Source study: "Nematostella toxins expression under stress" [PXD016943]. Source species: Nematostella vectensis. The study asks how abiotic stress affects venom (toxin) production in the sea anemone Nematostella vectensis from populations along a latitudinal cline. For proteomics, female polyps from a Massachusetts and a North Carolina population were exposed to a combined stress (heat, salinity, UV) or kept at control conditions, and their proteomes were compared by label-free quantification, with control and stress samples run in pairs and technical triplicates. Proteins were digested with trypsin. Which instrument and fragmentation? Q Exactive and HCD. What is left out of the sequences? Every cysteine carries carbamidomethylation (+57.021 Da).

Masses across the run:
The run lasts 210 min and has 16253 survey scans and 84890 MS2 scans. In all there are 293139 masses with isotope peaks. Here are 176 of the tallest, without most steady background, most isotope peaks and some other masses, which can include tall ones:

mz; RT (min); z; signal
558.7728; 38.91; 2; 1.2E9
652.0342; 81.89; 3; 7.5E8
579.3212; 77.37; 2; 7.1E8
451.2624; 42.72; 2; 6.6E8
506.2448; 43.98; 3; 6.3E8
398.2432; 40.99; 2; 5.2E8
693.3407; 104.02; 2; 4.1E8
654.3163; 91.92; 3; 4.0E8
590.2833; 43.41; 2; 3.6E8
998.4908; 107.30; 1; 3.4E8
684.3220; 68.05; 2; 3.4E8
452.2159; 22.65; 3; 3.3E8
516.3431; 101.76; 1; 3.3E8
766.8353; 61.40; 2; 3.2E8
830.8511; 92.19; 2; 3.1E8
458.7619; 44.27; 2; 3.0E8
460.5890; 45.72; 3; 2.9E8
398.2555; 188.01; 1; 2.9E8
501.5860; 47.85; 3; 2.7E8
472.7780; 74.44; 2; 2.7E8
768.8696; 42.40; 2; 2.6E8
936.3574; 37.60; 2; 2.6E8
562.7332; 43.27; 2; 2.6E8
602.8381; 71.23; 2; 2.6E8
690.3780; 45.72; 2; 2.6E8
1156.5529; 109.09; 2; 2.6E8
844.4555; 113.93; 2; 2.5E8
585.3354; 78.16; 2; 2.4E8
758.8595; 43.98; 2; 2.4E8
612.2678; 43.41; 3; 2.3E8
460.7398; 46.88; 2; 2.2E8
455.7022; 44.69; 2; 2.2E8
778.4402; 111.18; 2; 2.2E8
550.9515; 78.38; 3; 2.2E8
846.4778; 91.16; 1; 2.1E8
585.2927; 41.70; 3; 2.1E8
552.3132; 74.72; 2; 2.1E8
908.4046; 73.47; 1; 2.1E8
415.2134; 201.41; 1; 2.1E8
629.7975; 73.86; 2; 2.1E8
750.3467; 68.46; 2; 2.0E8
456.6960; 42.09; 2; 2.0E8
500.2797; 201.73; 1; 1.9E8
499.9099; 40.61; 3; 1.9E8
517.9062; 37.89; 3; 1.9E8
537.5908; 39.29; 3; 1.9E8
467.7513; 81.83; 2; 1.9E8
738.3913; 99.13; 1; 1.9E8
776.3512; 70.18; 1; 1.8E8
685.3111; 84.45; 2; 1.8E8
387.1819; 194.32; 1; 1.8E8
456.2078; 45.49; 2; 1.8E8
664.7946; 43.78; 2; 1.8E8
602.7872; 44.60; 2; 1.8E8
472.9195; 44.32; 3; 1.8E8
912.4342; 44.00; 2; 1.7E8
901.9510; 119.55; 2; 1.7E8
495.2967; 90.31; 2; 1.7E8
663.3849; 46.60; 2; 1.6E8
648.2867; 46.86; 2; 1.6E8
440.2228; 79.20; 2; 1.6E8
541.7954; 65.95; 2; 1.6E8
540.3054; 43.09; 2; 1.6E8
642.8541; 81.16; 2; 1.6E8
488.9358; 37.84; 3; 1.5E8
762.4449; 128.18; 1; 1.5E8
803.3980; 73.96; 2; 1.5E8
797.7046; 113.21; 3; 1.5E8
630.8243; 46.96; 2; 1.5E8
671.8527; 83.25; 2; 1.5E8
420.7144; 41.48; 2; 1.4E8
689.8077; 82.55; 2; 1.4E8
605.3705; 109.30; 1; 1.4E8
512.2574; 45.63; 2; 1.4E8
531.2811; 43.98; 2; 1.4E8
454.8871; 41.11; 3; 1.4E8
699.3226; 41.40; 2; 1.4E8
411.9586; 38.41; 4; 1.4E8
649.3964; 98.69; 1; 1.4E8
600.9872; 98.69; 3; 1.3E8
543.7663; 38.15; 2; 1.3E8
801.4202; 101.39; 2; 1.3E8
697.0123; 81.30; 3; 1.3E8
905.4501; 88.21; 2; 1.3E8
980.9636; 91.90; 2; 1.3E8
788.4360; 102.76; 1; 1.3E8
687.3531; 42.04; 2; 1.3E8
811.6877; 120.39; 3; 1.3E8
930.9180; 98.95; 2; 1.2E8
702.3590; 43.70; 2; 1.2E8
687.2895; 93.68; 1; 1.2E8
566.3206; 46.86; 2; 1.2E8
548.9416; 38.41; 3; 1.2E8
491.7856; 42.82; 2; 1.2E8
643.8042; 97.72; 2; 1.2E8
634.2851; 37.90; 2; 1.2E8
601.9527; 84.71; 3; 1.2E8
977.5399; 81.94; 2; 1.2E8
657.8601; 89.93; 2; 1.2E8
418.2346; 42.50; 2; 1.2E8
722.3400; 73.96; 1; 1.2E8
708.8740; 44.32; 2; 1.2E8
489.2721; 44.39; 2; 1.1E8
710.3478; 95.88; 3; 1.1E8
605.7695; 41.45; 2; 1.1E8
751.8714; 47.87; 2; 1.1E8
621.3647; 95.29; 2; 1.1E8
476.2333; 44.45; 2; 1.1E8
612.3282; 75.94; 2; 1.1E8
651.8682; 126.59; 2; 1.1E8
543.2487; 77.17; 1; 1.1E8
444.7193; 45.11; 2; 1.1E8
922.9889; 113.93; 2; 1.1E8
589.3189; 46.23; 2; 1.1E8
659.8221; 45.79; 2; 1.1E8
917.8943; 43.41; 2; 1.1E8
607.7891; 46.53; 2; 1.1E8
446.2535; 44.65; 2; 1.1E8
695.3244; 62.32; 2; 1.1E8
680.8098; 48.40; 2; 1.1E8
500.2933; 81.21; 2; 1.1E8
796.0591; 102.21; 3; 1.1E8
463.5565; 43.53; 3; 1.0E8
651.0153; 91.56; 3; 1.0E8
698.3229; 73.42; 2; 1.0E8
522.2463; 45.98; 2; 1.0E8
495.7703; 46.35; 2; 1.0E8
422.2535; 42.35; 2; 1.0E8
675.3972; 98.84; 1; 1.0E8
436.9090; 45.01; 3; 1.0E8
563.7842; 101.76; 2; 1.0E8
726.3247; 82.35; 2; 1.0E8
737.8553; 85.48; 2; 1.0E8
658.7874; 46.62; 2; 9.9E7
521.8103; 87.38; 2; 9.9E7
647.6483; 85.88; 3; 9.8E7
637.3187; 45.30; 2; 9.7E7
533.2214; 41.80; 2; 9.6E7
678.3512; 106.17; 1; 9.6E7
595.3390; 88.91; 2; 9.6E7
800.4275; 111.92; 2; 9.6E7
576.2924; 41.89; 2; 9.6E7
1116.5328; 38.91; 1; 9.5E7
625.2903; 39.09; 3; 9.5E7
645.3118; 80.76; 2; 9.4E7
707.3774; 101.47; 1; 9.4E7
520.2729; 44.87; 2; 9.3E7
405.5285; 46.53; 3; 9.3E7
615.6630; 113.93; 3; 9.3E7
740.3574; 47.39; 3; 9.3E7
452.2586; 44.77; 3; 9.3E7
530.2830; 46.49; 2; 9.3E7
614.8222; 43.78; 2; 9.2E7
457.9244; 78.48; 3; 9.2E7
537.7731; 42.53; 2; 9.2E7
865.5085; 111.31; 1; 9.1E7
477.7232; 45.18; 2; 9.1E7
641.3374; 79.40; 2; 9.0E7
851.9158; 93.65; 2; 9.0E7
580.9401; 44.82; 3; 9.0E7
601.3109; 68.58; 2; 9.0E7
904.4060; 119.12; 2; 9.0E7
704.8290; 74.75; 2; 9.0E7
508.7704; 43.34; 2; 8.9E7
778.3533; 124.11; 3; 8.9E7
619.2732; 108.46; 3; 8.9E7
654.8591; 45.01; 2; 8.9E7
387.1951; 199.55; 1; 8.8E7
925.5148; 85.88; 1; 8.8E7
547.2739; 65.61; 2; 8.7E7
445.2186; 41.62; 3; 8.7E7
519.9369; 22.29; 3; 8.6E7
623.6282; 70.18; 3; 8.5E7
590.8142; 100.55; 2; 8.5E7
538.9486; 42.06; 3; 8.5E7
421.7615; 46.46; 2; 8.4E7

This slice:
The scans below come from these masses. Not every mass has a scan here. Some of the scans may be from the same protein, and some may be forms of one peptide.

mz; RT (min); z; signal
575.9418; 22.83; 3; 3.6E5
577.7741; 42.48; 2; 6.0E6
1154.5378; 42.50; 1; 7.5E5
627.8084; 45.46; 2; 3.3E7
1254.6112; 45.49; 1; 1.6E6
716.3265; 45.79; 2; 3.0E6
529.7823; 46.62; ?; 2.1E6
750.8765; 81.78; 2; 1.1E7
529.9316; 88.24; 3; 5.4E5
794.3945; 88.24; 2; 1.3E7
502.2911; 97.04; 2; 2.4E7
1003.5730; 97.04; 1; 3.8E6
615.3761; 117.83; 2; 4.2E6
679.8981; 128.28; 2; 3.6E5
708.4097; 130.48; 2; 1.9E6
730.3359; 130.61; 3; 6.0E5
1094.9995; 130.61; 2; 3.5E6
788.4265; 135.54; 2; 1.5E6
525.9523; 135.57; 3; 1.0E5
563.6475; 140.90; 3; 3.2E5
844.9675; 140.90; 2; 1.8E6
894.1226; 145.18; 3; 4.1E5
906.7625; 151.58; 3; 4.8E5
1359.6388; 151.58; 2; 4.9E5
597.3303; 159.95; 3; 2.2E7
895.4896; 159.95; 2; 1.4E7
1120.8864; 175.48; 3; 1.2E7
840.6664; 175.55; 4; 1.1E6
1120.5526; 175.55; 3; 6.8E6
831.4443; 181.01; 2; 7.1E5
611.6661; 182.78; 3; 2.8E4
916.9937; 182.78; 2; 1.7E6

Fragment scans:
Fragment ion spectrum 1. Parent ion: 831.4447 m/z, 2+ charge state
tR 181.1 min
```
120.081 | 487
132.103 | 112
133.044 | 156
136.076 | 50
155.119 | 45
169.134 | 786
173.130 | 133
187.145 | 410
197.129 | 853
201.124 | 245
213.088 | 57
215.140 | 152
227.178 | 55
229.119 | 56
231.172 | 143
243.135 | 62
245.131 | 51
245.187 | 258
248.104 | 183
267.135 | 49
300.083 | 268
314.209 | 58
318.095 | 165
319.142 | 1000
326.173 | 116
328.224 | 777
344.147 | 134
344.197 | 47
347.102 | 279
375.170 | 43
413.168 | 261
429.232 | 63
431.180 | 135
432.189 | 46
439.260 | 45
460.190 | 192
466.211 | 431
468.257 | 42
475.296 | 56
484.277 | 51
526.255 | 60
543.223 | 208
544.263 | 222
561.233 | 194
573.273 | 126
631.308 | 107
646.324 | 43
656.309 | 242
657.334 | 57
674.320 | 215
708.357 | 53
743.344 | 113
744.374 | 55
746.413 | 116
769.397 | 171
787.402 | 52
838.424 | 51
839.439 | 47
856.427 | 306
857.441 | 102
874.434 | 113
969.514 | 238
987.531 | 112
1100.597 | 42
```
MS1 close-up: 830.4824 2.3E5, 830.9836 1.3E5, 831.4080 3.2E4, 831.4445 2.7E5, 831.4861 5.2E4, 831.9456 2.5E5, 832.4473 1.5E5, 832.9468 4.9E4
Candidates, best first:
1. TICGEILSLLDDSLI, probability 99%
Fragment matches: 132.103 y1, 133.044 immonium C(cam), 187.145 a2, 197.129 b2-H2O, 215.140 b2, 227.178 y2-H2O, 245.187 y2, 300.083 internal DDS-H2O, 314.209 y3-H2O, 318.095 internal DDS, 344.147 internal LDD, 347.102 internal CGE, 375.170 b3, 429.232 y4-H2O, 431.180 internal LDDS, 432.189 b4, 543.223 b5-H2O, 544.263 y5-H2O, 561.233 b5, 646.324 a6, 656.309 b6-H2O, 657.334 y6-H2O, 674.320 b6, 769.397 b7-H2O, 787.402 b7, 856.427 b8-H2O, 874.434 b8, 969.514 b9-H2O, 987.531 b9, 1100.597 b10

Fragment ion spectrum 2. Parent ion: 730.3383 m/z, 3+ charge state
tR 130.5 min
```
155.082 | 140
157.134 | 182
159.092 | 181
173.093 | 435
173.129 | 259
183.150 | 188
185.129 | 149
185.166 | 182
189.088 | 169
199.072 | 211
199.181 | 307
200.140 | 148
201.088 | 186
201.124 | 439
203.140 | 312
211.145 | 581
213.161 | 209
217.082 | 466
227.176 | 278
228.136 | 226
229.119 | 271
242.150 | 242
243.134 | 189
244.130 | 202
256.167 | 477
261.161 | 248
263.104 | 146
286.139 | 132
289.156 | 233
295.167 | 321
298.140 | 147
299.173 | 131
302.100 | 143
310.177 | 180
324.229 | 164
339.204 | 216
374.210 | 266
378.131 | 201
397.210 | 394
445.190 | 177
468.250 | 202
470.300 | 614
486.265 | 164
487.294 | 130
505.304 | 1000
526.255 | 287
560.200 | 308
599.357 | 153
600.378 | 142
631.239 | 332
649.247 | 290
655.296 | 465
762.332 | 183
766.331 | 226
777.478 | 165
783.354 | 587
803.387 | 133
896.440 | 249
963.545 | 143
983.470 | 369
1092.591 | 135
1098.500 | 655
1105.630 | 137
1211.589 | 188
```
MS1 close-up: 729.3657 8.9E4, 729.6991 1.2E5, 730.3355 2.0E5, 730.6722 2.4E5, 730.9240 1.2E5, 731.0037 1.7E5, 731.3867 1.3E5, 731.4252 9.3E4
Candidates, best first:
1. EAFDDAISELDSLQEESYK, probability 99%
Fragment matches: 173.093 a2, 201.088 b2, 302.100 internal DDA, 310.177 y2, 378.131 internal FDD, 397.210 y3, 526.255 y4, 560.200 b5-H2O, 631.239 b6-H2O, 649.247 b6, 655.296 y5, 762.332 b7, 766.331 y6-NH3, 783.354 y6, 896.440 y7, 983.470 y8, 1098.500 y9, 1211.589 y10

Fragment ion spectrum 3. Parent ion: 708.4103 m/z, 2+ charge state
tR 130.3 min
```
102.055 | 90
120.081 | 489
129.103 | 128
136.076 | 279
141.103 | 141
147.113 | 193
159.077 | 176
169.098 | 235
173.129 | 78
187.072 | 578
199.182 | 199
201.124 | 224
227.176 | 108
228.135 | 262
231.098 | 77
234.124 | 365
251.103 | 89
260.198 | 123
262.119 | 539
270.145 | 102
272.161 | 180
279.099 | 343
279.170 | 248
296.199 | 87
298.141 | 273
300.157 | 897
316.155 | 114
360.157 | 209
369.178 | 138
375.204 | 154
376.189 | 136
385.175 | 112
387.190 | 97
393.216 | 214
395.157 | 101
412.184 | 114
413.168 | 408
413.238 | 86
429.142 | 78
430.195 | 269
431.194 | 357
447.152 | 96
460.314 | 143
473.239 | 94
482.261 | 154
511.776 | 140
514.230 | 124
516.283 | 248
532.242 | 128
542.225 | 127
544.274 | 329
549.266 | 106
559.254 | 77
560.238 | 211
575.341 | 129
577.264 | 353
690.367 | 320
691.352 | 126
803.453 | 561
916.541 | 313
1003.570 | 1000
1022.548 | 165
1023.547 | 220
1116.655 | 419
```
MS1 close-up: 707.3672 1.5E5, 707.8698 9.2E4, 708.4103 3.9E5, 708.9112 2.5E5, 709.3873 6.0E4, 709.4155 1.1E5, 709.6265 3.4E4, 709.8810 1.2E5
Candidates, best first:
1. GEILSLLDDSLIK, probability 99%
Fragment matches: 102.055 immonium E, 129.103 y1-H2O, 147.113 y1, 159.077 a2, 187.072 b2, 260.198 y2, 272.161 a3, 300.157 b3, 413.238 b4, 460.314 y4, 482.261 b5-H2O, 575.341 y5, 690.367 y6, 803.453 y7, 916.541 y8, 1003.570 y9, 1116.655 y10

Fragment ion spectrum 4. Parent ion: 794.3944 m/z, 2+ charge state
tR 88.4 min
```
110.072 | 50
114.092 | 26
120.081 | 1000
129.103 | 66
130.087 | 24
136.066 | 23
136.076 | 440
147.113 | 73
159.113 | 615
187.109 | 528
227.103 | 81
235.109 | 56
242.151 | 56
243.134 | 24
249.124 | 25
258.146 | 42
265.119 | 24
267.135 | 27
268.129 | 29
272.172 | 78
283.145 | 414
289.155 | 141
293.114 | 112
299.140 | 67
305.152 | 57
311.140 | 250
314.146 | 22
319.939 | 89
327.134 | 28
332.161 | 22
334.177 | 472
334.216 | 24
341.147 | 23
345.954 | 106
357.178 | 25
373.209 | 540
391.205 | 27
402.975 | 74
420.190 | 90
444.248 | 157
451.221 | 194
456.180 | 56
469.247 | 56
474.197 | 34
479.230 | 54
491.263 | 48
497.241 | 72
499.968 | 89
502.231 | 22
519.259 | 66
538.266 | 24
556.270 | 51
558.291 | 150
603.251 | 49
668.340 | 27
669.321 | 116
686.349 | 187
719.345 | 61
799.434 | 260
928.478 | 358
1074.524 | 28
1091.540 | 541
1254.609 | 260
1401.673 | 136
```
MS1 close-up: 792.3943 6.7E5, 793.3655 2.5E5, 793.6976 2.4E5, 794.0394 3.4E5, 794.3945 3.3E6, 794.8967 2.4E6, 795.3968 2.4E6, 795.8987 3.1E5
Candidates, best first:
1. SVFYYEIQNAPEK, probability 99%
Fragment matches: 120.081 immonium F, 129.103 y1-H2O, 130.087 y1-NH3, 136.076 immonium Y, 147.113 y1, 159.113 a2, 187.109 b2, 227.103 internal PE, 242.151 internal IQ, 243.134 internal EI, 258.146 y2-H2O, 265.119 internal YE-CO, 283.145 internal FY-CO, 293.114 internal YE, 299.140 internal YY-CO, 311.140 internal FY, 314.146 internal QNA, 327.134 internal YY, 334.177 b3, 373.209 y3, 444.248 y4, 456.180 internal YYE, 469.247 a4, 479.230 b4-H2O, 497.241 b4, 558.291 y5, 603.251 internal FYYE, 668.340 y6-H2O, 669.321 y6-NH3, 686.349 y6, 799.434 y7, 928.478 y8, 1091.540 y9, 1254.609 y10, 1401.673 y11

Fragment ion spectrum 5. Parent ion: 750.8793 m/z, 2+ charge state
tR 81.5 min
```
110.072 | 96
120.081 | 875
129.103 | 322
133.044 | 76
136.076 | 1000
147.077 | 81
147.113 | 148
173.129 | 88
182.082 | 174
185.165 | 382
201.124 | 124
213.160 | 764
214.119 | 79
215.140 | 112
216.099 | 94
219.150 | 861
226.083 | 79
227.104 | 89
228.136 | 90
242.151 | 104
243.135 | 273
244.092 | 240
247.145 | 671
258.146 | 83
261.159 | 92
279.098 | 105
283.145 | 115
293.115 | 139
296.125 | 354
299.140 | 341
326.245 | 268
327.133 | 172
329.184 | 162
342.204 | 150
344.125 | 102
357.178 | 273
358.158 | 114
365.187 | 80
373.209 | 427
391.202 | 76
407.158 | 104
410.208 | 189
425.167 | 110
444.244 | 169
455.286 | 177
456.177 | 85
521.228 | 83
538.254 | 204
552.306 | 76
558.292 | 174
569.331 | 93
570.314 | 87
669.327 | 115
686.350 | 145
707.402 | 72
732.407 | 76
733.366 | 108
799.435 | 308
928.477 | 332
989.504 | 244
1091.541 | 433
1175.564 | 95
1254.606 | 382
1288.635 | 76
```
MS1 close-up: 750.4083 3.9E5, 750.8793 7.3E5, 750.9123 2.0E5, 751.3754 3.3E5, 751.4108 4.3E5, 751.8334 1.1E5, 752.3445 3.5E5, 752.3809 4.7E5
Relative to scan 4, this peptide measures about 87.03 Da lighter. The peaks in common include that scan's y3, y4, y5, y6, y7, y8, y9 and y10. Moved by the same mass: scan 4's b3 to 247.145 (b2 here), b4 to 410.208 (b3 here).
Candidates, best first:
1. VFYYEIQNAPEK, probability 99%
Fragment matches: 120.081 immonium F, 129.103 y1-H2O, 136.076 immonium Y, 147.113 y1, 215.140 internal EI-CO, 219.150 a2, 227.104 internal PE, 242.151 internal IQ, 243.135 internal EI, 247.145 b2, 258.146 y2-H2O, 293.115 internal YE, 299.140 internal YY-CO, 327.133 internal YY, 373.209 y3, 410.208 b3, 444.244 y4, 456.177 internal YYE, 558.292 y5, 669.327 y6-NH3, 686.350 y6, 799.435 y7, 928.477 y8, 1091.541 y9, 1254.606 y10

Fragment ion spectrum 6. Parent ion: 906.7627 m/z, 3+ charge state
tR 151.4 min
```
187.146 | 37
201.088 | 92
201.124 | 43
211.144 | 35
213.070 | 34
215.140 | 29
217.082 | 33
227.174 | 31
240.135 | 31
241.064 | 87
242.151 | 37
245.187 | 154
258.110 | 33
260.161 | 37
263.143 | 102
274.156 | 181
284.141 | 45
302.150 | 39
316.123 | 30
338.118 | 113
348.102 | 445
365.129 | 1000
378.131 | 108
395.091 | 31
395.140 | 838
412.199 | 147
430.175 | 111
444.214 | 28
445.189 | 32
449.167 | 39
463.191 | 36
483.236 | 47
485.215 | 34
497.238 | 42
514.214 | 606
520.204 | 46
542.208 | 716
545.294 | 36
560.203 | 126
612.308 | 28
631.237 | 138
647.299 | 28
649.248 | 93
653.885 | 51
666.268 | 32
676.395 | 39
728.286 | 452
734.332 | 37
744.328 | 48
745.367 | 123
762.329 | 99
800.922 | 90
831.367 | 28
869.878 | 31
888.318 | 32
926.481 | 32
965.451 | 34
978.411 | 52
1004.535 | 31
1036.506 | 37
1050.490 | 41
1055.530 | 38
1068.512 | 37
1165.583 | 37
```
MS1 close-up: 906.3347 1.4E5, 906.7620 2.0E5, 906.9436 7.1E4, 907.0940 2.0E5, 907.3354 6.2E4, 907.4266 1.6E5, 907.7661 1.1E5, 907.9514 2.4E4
Relative to scan 2, this peptide measures about 529.27 Da heavier. The peaks in common include scan 2's b2, b6 and b7. Shifted by that mass: that scan's y3 to 926.481 (y8 here), y4 to 1055.530 (y9 here).
Candidates, best first:
1. EAFDDAISELDSLQEESYKDSTLI, probability 90%
Fragment matches: 201.088 b2, 245.187 y2, 463.191 b4, 560.203 b5-H2O, 631.237 b6-H2O, 649.248 b6, 676.395 y6, 744.328 b7-H2O, 762.329 b7, 926.481 y8, 978.411 b9, 1055.530 y9

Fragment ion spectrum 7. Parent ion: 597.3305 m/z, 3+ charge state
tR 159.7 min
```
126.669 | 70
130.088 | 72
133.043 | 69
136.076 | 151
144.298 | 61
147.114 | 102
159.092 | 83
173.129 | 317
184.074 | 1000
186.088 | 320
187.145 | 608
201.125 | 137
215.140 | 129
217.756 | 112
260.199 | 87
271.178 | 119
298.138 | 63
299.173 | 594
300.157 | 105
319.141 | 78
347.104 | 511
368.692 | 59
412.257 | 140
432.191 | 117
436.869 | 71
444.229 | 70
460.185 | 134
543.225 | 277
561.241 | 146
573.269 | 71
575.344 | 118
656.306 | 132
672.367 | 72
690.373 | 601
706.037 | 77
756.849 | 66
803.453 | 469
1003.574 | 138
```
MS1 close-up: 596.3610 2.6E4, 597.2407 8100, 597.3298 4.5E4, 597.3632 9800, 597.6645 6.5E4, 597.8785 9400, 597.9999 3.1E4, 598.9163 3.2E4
Against scan 1, this peptide measures about 128.09 Da heavier. Shared peaks include that scan's b2, b4 and b5. Moved by the same mass: that scan's y1 to 260.199 (y2 here).
Candidates, best first:
1. TICGEILSLLDDSLIK, probability 99%
Fragment matches: 130.088 y1-NH3, 133.043 immonium C(cam), 147.114 y1, 173.129 internal LS-CO, 187.145 y3++, 201.125 internal LS, 215.140 b2, 260.199 y2, 300.157 internal GEI, 347.104 internal CGE, 432.191 b4, 460.185 internal ICGE, 543.225 b5-H2O, 561.241 b5, 575.344 y5, 656.306 b6-H2O, 672.367 y6-H2O, 690.373 y6, 803.453 y7, 1003.574 y9

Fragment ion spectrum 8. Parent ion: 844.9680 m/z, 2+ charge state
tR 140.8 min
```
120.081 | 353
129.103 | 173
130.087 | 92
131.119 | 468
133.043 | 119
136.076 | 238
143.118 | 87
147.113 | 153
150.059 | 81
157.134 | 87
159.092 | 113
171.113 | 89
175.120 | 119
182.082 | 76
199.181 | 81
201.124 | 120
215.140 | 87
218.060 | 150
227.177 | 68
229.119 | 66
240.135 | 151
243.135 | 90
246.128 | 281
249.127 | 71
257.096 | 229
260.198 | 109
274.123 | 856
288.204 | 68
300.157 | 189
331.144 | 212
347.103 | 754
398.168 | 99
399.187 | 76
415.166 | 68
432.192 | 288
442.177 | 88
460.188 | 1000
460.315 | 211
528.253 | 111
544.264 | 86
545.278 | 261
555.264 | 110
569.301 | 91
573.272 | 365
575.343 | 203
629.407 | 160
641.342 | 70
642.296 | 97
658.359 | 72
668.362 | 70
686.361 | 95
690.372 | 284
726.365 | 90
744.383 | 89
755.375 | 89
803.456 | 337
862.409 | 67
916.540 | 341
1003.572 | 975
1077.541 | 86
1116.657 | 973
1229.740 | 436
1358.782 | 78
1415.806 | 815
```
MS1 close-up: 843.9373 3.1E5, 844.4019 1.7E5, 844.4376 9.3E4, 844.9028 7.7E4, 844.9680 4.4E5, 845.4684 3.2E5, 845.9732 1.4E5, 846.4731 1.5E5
Compared with scan 7, the neutral mass is about 101.05 Da lighter. Recurring here: scan 7's y1, y2, y5, y6, y7 and y9. Shifted by that mass: scan 7's b4 to 331.144 (b3 here), b5 to 460.188 (b4 here).
Candidates, best first:
1. ICGEILSLLDDSLIK, probability 99%
Fragment matches: 129.103 y1-H2O, 130.087 y1-NH3, 133.043 immonium C(cam), 147.113 y1, 199.181 internal IL-CO, 201.124 internal LS, 215.140 internal EI-CO, 218.060 internal CG, 227.177 internal IL, 229.119 internal LD, 243.135 internal EI, 246.128 a2, 260.198 y2, 274.123 b2, 300.157 internal GEI, 331.144 b3, 347.103 internal CGE, 432.192 a4, 442.177 b4-H2O, 460.188 b4, 460.315 y4, 545.278 a5, 555.264 b5-H2O, 573.272 b5, 575.343 y5, 658.359 a6, 686.361 b6, 690.372 y6, 755.375 b7-H2O, 803.456 y7, 916.540 y8, 1003.572 y9, 1116.657 y10, 1229.740 y11, 1358.782 y12, 1415.806 y13

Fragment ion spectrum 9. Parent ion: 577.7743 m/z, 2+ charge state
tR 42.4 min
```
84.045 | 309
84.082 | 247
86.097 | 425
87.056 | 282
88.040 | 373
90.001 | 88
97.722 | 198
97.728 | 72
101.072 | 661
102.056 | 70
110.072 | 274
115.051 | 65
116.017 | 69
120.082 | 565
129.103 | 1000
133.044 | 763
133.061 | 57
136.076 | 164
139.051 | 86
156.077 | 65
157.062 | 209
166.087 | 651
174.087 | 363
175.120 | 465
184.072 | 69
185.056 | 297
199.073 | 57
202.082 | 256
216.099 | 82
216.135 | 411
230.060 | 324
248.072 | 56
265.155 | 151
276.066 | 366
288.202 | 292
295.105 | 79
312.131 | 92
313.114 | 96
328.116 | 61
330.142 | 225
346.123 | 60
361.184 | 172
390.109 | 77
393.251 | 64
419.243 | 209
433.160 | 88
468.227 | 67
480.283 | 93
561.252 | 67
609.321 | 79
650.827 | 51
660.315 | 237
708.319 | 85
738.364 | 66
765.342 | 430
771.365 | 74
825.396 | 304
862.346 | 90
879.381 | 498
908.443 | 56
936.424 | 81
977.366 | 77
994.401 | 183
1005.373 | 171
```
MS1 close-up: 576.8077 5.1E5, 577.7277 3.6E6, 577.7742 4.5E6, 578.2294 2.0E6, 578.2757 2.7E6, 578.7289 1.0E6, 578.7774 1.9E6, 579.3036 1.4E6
Candidates, best first:
1. NSQSEESKVF, probability 99%
Fragment matches: 84.045 immonium E-H2O, 84.082 immonium K-NH3, 87.056 a1, 101.072 immonium Q, 102.056 immonium E, 120.082 immonium F, 166.087 y1, 174.087 a2, 184.072 b2-H2O, 185.056 b2-NH3, 202.082 b2, 265.155 y2, 312.131 b3-H2O, 313.114 b3-NH3, 328.116 internal SEE-H2O, 330.142 b3, 346.123 internal SEE, 393.251 y3, 433.160 internal SEES, 468.227 y8-H2O++, 480.283 y4, 609.321 y5, 738.364 y6, 825.396 y7, 936.424 y8-NH3

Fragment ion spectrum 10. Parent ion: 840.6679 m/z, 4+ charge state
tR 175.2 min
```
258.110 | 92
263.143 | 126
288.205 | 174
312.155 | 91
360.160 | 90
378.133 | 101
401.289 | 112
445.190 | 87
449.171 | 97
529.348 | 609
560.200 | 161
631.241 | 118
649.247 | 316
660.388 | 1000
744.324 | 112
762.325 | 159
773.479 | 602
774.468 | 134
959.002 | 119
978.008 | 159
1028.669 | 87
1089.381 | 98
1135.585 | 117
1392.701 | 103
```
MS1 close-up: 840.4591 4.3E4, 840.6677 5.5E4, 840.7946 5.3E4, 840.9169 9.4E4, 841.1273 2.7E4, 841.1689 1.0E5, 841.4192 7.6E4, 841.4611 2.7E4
Candidates, best first:
1. EAFDDAISELDSLQEESYKDSTLIMQLLR, probability 90%
Fragment matches: 258.110 internal QE, 288.205 y2, 378.133 internal FDD, 401.289 y3, 449.171 internal AFDD, 529.348 y4, 560.200 b5-H2O, 631.241 b6-H2O, 649.247 b6, 660.388 y5, 744.324 b7-H2O, 762.325 b7, 773.479 y6

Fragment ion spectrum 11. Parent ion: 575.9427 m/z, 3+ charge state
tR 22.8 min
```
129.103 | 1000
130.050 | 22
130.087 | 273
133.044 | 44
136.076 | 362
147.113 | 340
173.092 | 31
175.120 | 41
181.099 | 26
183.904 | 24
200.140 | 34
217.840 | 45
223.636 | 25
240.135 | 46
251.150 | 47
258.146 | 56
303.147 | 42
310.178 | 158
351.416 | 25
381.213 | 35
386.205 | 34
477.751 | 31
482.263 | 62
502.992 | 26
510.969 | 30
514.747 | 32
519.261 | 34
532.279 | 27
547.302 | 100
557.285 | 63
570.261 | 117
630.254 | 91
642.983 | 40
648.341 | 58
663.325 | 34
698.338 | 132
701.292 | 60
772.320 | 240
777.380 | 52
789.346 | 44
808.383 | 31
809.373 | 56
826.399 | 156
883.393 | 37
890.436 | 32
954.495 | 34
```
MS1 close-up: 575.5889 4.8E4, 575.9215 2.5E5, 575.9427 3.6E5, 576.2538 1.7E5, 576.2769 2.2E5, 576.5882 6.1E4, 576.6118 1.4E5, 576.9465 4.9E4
Candidates, best first:
1. [Carbamyl]-EGRDEAAKQSETAYK, probability 85%
Fragment matches: 129.103 y1-H2O, 130.087 y1-NH3, 136.076 immonium Y, 147.113 y1, 173.092 internal TA, 200.140 internal AK, 310.178 y2, 381.213 y3, 477.751 y8++, 482.263 y4, 514.747 b9++, 570.261 precursor-NH3+++, 630.254 b5, 698.338 y6, 701.292 b6, 772.320 b7, 777.380 y14++, 808.383 y7-H2O, 809.373 y7-NH3, 826.399 y7, 883.393 b8-NH3, 954.495 y8

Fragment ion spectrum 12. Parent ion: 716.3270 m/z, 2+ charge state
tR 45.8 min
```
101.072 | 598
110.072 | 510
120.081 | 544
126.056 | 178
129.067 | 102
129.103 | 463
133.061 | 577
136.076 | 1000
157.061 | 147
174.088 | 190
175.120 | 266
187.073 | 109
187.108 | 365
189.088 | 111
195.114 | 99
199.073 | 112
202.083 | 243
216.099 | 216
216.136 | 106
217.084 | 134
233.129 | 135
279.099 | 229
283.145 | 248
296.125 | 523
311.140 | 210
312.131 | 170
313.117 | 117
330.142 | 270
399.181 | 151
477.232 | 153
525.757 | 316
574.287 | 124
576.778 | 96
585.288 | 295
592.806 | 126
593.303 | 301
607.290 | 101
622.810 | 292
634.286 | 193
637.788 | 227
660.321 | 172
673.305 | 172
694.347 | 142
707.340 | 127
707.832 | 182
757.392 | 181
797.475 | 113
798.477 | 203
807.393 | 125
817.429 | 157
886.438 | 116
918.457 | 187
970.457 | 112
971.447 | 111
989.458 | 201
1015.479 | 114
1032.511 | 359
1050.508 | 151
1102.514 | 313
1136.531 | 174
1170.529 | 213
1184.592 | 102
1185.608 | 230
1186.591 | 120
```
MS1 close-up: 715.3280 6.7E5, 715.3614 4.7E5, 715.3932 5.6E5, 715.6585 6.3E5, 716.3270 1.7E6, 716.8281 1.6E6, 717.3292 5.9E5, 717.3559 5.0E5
Compared with scan 9, this peptide measures about 277.11 Da heavier. Recurring here: scan 9's b2 and b3. Shifted by that mass: scan 9's y4 to 757.392 (y6 here), y5 to 886.438 (y7 here), y6 to 1015.479 (y8 here), y7 to 1102.514 (y9 here).
Candidates, best first:
1. NSQSEESKVFYN, probability 99%
Fragment matches: 101.072 immonium Q, 120.081 immonium F, 133.061 y1, 136.076 immonium Y, 174.088 a2, 202.083 b2, 279.099 y2-NH3, 296.125 y2, 312.131 b3-H2O, 313.117 b3-NH3, 330.142 b3, 757.392 y6, 886.438 y7, 971.447 b9-H2O, 989.458 b9, 1015.479 y8, 1102.514 y9, 1136.531 b10

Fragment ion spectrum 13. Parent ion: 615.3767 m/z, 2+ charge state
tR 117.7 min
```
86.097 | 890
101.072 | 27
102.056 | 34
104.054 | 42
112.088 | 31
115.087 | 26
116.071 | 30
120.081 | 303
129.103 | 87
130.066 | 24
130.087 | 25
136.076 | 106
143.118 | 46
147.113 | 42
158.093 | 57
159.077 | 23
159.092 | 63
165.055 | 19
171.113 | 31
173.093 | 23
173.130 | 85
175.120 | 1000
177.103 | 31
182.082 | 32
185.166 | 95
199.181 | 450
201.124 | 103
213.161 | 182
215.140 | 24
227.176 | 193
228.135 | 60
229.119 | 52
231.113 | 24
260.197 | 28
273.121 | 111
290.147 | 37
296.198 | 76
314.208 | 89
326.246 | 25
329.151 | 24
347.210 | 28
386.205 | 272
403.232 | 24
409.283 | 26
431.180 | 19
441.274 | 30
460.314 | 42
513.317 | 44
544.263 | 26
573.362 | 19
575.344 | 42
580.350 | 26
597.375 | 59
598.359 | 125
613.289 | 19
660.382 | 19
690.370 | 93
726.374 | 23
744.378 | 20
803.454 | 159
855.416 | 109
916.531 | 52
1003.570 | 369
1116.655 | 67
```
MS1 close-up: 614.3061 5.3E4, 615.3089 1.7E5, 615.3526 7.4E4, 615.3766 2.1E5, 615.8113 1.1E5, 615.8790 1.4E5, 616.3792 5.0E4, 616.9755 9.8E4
Against scan 3, the neutral mass is about 186.07 Da lighter. Shared peaks include scan 3's y2, y4, y5, y6, y7, y8, y9 and y10. Moved by the same mass: that scan's b4 to 227.176 (b2 here).
Candidates, best first:
1. ILSLLDDSLIK, probability 99%
Fragment matches: 86.097 immonium L/I, 129.103 y1-H2O, 130.087 y1-NH3, 147.113 y1, 173.130 internal LS-CO, 199.181 a2, 201.124 internal LS, 227.176 b2, 229.119 internal LD, 260.197 y2, 296.198 b3-H2O, 314.208 b3, 409.283 b4-H2O, 431.180 internal LDDS, 460.314 y4, 575.344 y5, 690.370 y6, 803.454 y7, 916.531 y8, 1003.570 y9, 1116.655 y10

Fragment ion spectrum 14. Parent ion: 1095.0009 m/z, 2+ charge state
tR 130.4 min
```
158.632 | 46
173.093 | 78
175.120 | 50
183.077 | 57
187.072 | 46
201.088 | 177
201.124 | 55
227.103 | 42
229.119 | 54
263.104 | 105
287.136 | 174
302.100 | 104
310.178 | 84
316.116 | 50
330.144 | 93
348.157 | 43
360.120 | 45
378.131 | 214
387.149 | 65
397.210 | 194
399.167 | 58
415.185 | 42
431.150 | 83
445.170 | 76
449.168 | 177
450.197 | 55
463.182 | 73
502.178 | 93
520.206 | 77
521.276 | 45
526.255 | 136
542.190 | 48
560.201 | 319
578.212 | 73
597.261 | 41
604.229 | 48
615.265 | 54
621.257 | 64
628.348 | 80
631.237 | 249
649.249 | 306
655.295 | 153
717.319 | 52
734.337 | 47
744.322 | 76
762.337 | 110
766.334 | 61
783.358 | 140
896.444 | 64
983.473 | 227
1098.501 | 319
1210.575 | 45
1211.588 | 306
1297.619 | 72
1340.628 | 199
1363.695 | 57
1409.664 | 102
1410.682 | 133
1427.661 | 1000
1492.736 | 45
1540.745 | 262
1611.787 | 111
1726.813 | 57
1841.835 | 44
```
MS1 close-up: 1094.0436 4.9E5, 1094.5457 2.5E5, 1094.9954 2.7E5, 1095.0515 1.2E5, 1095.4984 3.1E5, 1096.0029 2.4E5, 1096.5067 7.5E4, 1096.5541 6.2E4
The same neutral mass as scan 2, in a different charge state and at about the same time. Shared peaks include that scan's y3, y4, y5, y6, y7, y8, y9 and y10.
Candidates, best first:
1. EAFDDAISELDSLQEESYK, probability 99%
Fragment matches: 173.093 a2, 183.077 b2-H2O, 187.072 internal DA, 201.088 b2, 201.124 internal IS, 229.119 internal LD, 263.104 internal FD, 302.100 internal DDA, 310.178 y2, 330.144 b3-H2O, 348.157 b3, 378.131 internal FDD, 397.210 y3, 415.185 internal DDAI, 445.170 b4-H2O, 449.168 internal AFDD, 463.182 b4, 526.255 y4, 560.201 b5-H2O, 578.212 b5, 621.257 a6, 631.237 b6-H2O, 649.249 b6, 655.295 y5, 734.337 a7, 744.322 b7-H2O, 762.337 b7, 766.334 y6-NH3, 783.358 y6, 896.444 y7, 983.473 y8, 1098.501 y9, 1211.588 y10, 1340.628 y11, 1427.661 y12, 1540.745 y13, 1611.787 y14, 1726.813 y15, 1841.835 y16

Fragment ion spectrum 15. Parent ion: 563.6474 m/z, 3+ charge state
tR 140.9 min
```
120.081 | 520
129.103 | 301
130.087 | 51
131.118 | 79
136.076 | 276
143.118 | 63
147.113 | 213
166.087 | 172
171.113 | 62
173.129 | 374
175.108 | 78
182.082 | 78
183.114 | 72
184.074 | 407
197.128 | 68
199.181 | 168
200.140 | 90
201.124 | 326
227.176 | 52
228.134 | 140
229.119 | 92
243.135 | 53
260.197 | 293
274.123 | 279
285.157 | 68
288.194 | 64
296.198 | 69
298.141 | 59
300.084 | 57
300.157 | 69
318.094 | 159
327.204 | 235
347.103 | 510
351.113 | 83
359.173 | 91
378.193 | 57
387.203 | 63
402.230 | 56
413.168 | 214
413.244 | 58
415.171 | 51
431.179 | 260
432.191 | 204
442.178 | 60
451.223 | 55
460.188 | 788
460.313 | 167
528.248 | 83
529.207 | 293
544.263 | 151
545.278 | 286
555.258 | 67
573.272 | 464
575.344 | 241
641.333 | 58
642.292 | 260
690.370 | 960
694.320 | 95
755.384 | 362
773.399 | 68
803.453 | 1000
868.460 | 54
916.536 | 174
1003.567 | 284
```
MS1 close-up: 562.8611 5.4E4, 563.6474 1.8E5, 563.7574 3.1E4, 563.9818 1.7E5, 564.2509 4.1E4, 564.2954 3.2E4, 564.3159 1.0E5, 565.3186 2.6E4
Same neutral mass as scan 8, at another charge and at about the same time. Recurring here: that scan's y1, y2, y4, y5, y6, y7, y8 and y9.
Candidates, best first:
1. ICGEILSLLDDSLIK, probability 99%
Fragment matches: 129.103 y1-H2O, 130.087 y1-NH3, 147.113 y1, 173.129 internal LS-CO, 183.114 internal LS-H2O, 199.181 internal IL-CO, 201.124 internal LS, 227.176 internal IL, 229.119 internal LD, 243.135 internal EI, 260.197 y2, 274.123 b2, 300.084 internal DDS-H2O, 300.157 internal GEI, 318.094 internal DDS, 347.103 internal CGE, 402.230 y7++, 431.179 internal LDDS, 432.191 a4, 442.178 b4-H2O, 460.188 b4, 460.313 y4, 545.278 a5, 555.258 b5-H2O, 573.272 b5, 575.344 y5, 690.370 y6, 755.384 b7-H2O, 803.453 y7, 868.460 b8-H2O, 916.536 y8, 1003.567 y9

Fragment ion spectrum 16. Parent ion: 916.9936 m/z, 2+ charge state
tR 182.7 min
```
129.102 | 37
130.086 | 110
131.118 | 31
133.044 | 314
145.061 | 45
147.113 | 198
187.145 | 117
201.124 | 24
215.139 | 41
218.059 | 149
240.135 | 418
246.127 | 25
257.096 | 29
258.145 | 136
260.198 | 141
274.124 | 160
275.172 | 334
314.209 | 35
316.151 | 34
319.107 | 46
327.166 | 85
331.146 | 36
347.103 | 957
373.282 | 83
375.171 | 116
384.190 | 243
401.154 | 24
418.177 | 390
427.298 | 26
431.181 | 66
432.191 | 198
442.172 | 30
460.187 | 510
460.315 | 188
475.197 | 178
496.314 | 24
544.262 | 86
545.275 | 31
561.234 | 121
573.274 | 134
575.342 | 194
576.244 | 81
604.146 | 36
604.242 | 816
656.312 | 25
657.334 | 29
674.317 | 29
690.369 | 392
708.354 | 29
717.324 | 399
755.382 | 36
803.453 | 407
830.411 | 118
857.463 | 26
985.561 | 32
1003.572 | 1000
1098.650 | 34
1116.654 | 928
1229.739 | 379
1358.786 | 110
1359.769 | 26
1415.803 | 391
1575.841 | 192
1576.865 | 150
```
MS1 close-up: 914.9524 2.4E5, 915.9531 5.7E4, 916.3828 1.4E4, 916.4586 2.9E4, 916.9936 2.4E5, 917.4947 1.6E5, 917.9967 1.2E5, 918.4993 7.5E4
Compared with scan 7, this peptide measures about 43.00 Da heavier. Shared peaks include scan 7's y1, y2, y5, y6, y7 and y9. Shifted by that mass: scan 7's b2 to 258.145, b4 to 475.197, b5 to 604.242.
Candidates, best first:
1. [Carbamyl]-TICGEILSLLDDSLIK, probability 90%
Fragment matches: 129.102 y1-H2O, 130.086 y1-NH3, 133.044 immonium C(cam), 145.061 b1, 147.113 y1, 201.124 internal LS, 218.059 internal CG, 240.135 b2-H2O, 246.127 internal IC-CO, 258.145 b2, 260.198 y2, 274.124 internal IC, 314.209 internal ILS, 316.151 internal DSL, 331.146 internal ICG, 347.103 internal CGE, 373.282 y3, 418.177 b3, 431.181 internal LDDS, 460.187 internal ICGE, 460.315 y4, 475.197 b4, 575.342 y5, 576.244 a5, 604.242 b5, 690.369 y6, 717.324 b6, 803.453 y7, 830.411 b7, 985.561 y9-H2O, 1003.572 y9, 1098.650 y10-H2O, 1116.654 y10, 1229.739 y11, 1358.786 y12, 1415.803 y13, 1575.841 y14

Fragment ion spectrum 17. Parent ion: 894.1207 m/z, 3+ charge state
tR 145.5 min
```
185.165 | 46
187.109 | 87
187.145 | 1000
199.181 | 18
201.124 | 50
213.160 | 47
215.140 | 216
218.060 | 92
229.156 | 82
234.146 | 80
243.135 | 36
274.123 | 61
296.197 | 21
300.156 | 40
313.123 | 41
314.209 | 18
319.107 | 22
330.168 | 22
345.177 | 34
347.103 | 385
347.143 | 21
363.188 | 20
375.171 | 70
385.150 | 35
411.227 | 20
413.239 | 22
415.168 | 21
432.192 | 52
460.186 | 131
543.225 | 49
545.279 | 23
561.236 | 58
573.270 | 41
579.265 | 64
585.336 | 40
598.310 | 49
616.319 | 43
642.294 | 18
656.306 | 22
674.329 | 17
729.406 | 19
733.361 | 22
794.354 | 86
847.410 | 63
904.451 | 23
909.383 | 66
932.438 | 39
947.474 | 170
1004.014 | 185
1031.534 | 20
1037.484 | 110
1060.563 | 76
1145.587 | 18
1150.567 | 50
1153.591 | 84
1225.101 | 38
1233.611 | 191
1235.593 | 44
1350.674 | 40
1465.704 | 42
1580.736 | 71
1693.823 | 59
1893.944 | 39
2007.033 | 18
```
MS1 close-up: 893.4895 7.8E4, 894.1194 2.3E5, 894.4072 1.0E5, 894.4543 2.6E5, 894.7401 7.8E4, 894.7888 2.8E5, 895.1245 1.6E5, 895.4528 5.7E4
Compared with scan 7, this peptide measures about 890.37 Da heavier. Shared peaks include that scan's b2, b4 and b5. Moved by the same mass: that scan's y1 to 1037.484 (y9 here), y2 to 1150.567 (y10 here), y5 to 1465.704 (y13 here), y6 to 1580.736 (y14 here), y7 to 1693.823 (y15 here).
Candidates, best first:
1. TICGEILSLLDDSLIKN[Deamidated]SQSEESK, probability 98%
Fragment matches: 187.145 a2, 201.124 internal LS, 215.140 b2, 218.060 internal CG, 234.146 y2, 243.135 internal EI, 274.123 internal IC, 296.197 internal ILS-H2O, 300.156 internal GEI, 314.209 internal ILS, 345.177 y3-H2O, 347.103 internal CGE, 363.188 y3, 375.171 b3, 413.239 internal GEIL, 432.192 b4, 460.186 internal ICGE, 543.225 b5-H2O, 561.236 b5, 579.265 y5, 656.306 b6-H2O, 674.329 b6, 733.361 y13++, 794.354 y7, 847.410 y15++, 909.383 y8, 947.474 y17++, 1004.014 y18++, 1037.484 y9, 1060.563 y19++, 1150.567 y10, 1153.591 y21++, 1225.101 y22-NH3++, 1233.611 y22++, 1350.674 y12, 1465.704 y13, 1580.736 y14, 1693.823 y15, 1893.944 y17, 2007.033 y18

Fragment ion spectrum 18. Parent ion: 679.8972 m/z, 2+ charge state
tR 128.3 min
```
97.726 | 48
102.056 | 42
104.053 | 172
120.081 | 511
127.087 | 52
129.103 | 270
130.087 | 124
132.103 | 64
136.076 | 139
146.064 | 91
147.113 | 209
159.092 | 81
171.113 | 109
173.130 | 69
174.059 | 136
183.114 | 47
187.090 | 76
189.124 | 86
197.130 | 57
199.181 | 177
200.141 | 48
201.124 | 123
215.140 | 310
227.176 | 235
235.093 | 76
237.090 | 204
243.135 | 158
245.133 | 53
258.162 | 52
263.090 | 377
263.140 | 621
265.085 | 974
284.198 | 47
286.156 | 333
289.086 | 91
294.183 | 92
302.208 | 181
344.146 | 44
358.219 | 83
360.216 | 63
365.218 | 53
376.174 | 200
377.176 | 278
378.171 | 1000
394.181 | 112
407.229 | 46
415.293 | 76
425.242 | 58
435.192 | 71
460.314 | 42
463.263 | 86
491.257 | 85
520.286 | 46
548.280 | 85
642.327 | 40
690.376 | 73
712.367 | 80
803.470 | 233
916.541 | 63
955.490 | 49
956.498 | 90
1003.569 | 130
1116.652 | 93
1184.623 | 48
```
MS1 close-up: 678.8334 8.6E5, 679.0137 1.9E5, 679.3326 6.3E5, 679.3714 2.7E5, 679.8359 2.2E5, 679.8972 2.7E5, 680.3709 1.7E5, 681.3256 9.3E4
Relative to scan 3, this peptide measures about 57.03 Da lighter. Shared peaks include that scan's y1, y4, y6, y8, y9 and y10. Moved by the same mass: scan 3's b3 to 243.135 (b2 here).
Candidates, best first:
1. EILSLLDDSLIK, probability 90%
Fragment matches: 102.056 a1, 129.103 y1-H2O, 130.087 y1-NH3, 147.113 y1, 215.140 a2, 243.135 b2, 425.242 b4-H2O, 460.314 y4, 690.376 y6, 916.541 y8, 1003.569 y9, 1116.652 y10

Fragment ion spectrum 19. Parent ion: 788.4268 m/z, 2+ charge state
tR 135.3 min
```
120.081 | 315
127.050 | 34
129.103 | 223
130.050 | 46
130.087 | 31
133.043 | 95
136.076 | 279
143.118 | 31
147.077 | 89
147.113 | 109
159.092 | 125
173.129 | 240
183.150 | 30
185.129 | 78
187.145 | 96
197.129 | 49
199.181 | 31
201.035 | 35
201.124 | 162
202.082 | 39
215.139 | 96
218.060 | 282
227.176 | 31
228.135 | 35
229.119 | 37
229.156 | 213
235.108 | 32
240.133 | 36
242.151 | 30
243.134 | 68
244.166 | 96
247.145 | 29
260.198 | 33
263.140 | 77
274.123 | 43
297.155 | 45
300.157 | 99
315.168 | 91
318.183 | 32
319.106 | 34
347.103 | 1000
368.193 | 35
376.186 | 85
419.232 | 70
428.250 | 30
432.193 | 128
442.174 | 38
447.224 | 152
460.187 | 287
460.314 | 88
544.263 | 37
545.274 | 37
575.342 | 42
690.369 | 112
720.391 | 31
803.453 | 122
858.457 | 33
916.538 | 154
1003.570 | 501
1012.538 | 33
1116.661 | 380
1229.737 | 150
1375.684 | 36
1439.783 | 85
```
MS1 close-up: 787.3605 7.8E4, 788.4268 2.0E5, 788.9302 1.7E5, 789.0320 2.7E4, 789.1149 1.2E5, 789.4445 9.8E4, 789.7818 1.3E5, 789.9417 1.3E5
Relative to scan 15, this peptide measures about 113.08 Da lighter. Recurring here: scan 15's y1, y2, y4, y5, y6, y7, y8 and y9. Moved by the same mass: scan 15's b4 to 347.103 (b3 here), b5 to 460.187 (b4 here).
Candidates, best first:
1. CGEILSLLDDSLIK, probability 99%
Fragment matches: 129.103 y1-H2O, 130.087 y1-NH3, 133.043 a1, 147.113 y1, 173.129 internal LS-CO, 199.181 internal IL-CO, 201.124 internal LS, 215.139 internal EI-CO, 218.060 b2, 227.176 internal IL, 229.119 internal LD, 243.134 internal EI, 260.198 y2, 300.157 internal GEI, 319.106 a3, 347.103 b3, 432.193 a4, 442.174 b4-H2O, 460.187 b4, 460.314 y4, 575.342 y5, 690.369 y6, 803.453 y7, 916.538 y8, 1003.570 y9, 1116.661 y10, 1229.737 y11

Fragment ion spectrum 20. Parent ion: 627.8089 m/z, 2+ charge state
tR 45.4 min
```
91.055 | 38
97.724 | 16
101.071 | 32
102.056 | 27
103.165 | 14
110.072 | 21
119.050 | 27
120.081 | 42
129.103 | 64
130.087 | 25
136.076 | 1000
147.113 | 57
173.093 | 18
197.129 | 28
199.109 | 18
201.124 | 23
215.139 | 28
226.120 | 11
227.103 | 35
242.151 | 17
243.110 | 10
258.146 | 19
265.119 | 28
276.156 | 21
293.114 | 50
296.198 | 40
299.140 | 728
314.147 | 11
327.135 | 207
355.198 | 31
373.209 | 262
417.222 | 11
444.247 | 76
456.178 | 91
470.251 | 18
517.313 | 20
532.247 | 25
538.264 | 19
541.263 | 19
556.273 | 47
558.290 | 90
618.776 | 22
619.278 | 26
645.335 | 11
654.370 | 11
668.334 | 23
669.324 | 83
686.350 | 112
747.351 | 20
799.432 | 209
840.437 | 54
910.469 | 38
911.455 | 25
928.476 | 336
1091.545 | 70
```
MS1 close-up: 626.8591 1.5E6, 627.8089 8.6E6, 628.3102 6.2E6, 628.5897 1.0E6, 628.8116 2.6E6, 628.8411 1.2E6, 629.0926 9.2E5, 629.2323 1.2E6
Against scan 5, the neutral mass is about 246.14 Da lighter. Recurring here: that scan's y1, y3, y4, y5, y6, y7, y8 and y9.
Candidates, best first:
1. YYEIQNAPEK, probability 99%
Fragment matches: 101.071 immonium Q, 102.056 immonium E, 129.103 y1-H2O, 130.087 y1-NH3, 136.076 immonium Y, 147.113 y1, 199.109 internal PE-CO, 227.103 internal PE, 242.151 internal IQ, 243.110 internal QN, 258.146 y2-H2O, 265.119 internal YE-CO, 276.156 y2, 293.114 internal YE, 299.140 a2, 314.147 internal QNA, 327.135 b2, 355.198 y3-H2O, 373.209 y3, 444.247 y4, 456.178 b3, 541.263 y5-NH3, 558.290 y5, 668.334 y6-H2O, 669.324 y6-NH3, 686.350 y6, 799.432 y7, 910.469 y8-H2O, 911.455 y8-NH3, 928.476 y8, 1091.545 y9

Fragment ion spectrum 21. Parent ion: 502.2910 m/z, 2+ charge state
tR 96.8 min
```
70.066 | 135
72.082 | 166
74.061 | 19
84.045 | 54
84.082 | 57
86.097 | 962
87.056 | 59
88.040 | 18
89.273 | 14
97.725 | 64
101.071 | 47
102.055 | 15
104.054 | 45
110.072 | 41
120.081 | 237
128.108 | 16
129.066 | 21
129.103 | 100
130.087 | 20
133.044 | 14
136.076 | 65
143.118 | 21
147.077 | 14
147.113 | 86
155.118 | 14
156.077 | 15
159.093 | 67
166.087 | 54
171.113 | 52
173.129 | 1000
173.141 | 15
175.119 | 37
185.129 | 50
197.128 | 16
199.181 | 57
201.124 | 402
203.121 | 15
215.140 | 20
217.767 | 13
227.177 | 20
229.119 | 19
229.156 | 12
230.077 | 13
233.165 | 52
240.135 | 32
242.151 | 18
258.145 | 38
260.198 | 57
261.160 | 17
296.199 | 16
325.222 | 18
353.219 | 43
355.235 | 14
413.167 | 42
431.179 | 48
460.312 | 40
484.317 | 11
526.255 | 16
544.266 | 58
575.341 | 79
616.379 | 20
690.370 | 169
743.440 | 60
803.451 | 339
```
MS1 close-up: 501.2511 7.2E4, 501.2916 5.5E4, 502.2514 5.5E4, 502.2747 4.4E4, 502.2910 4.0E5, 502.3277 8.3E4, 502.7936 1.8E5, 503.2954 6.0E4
Compared with scan 13, this peptide measures about 226.17 Da lighter. The peaks in common include scan 13's y1, y2, y4, y5, y6 and y7.
Candidates, best first:
1. SLLDDSLIK, probability 99%
Fragment matches: 84.082 immonium K-NH3, 86.097 immonium L/I, 88.040 immonium D, 129.103 y1-H2O, 130.087 y1-NH3, 147.113 y1, 173.129 a2, 199.181 internal LL-CO, 201.124 b2, 227.177 internal LL, 229.119 internal LD, 260.198 y2, 296.199 b3-H2O, 431.179 internal LDDS, 460.312 y4, 526.255 b5-H2O, 544.266 b5, 575.341 y5, 690.370 y6, 803.451 y7

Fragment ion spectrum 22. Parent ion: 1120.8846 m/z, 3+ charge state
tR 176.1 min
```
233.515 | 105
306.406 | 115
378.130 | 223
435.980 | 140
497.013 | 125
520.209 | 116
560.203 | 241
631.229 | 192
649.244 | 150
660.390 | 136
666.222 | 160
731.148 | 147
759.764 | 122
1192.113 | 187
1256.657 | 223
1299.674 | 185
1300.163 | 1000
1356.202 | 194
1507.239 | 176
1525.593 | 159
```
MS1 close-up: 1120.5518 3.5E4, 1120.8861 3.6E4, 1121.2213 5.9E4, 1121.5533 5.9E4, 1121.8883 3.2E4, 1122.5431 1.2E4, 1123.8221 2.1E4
Candidates, best first:
1. EAFDDAISELDSLQEESYKDSTLIMQLLR selected as M+1, probability 30%
2. EAFDDAISELDSLQ[Deamidated]EESYKDSTLIMQLLR, probability 25%
Fragment matches for the leading candidate: 378.130 internal FDD, 560.203 b5-H2O, 631.229 b6-H2O, 649.244 b6, 660.390 y5, 1299.674 y22++, 1356.202 y23++

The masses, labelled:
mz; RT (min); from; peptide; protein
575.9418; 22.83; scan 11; [Carbamyl]-EGRDEAAKQSETAYK; 14-3-3 domain-containing protein (A7S4S2)
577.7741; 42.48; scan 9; NSQSEESKVF; 14-3-3 domain-containing protein (A7S4S2)
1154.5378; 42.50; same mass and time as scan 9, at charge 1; NSQSEESKVF; 14-3-3 domain-containing protein (A7S4S2)
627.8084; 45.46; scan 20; YYEIQNAPEK; 14-3-3 domain-containing protein (A7S4S2)
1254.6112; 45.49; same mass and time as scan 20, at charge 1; YYEIQNAPEK; 14-3-3 domain-containing protein (A7S4S2)
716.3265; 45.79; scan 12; NSQSEESKVFYN; 14-3-3 domain-containing protein (A7S4S2)
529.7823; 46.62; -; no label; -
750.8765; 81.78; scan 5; VFYYEIQNAPEK; 14-3-3 domain-containing protein (A7S4S2)
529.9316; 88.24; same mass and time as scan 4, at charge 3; SVFYYEIQNAPEK; 14-3-3 domain-containing protein (A7S4S2)
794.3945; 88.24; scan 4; SVFYYEIQNAPEK; 14-3-3 domain-containing protein (A7S4S2)
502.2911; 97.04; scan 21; SLLDDSLIK; 14-3-3 domain-containing protein (A7S4S2)
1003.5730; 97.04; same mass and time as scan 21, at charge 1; SLLDDSLIK; 14-3-3 domain-containing protein (A7S4S2)
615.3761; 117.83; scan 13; ILSLLDDSLIK; 14-3-3 domain-containing protein (A7S4S2)
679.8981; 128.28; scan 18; EILSLLDDSLIK; 14-3-3 domain-containing protein (A7S4S2)
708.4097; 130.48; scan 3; GEILSLLDDSLIK; 14-3-3 domain-containing protein (A7S4S2)
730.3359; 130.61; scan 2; EAFDDAISELDSLQEESYK; 14-3-3 domain-containing protein (A7S4S2)
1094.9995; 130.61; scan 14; EAFDDAISELDSLQEESYK; 14-3-3 domain-containing protein (A7S4S2)
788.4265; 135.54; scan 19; CGEILSLLDDSLIK; 14-3-3 domain-containing protein (A7S4S2)
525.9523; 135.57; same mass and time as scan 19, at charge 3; CGEILSLLDDSLIK; 14-3-3 domain-containing protein (A7S4S2)
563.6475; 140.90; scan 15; ICGEILSLLDDSLIK; 14-3-3 domain-containing protein (A7S4S2)
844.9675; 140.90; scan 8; ICGEILSLLDDSLIK; 14-3-3 domain-containing protein (A7S4S2)
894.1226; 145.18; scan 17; TICGEILSLLDDSLIKN[Deamidated]SQSEESK; 14-3-3 domain-containing protein (A7S4S2)
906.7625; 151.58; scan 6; EAFDDAISELDSLQEESYKDSTLI; 14-3-3 domain-containing protein (A7S4S2)
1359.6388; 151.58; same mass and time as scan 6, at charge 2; EAFDDAISELDSLQEESYKDSTLI; 14-3-3 domain-containing protein (A7S4S2)
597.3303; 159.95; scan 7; TICGEILSLLDDSLIK; 14-3-3 domain-containing protein (A7S4S2)
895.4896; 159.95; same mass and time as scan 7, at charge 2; TICGEILSLLDDSLIK; 14-3-3 domain-containing protein (A7S4S2)
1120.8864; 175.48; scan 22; EAFDDAISELDSLQEESYKDSTLIMQLLR selected as M+1 (only a guess); 14-3-3 domain-containing protein (A7S4S2), if the peptide is right
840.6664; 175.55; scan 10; EAFDDAISELDSLQEESYKDSTLIMQLLR; 14-3-3 domain-containing protein (A7S4S2)
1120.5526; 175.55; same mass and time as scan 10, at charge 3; EAFDDAISELDSLQEESYKDSTLIMQLLR; 14-3-3 domain-containing protein (A7S4S2)
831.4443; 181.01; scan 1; TICGEILSLLDDSLI; 14-3-3 domain-containing protein (A7S4S2)
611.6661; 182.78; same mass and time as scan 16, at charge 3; [Carbamyl]-TICGEILSLLDDSLIK; 14-3-3 domain-containing protein (A7S4S2)
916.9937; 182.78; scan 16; [Carbamyl]-TICGEILSLLDDSLIK; 14-3-3 domain-containing protein (A7S4S2)

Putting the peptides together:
- Scans 1, 2, 3, 4, 5, 6, 7, 8, 9, 10, 11, 12, 13, 14, 15, 16, 17, 18, 19, 20 and 21: 18 peptides of 14-3-3 domain-containing protein (NEMVEDRAFT_v1g104509, A7S4S2). These scans cover residues 96-123, 139-153, 178-190 and 197-225 of its 242 residues. Scan 22 may belong here too.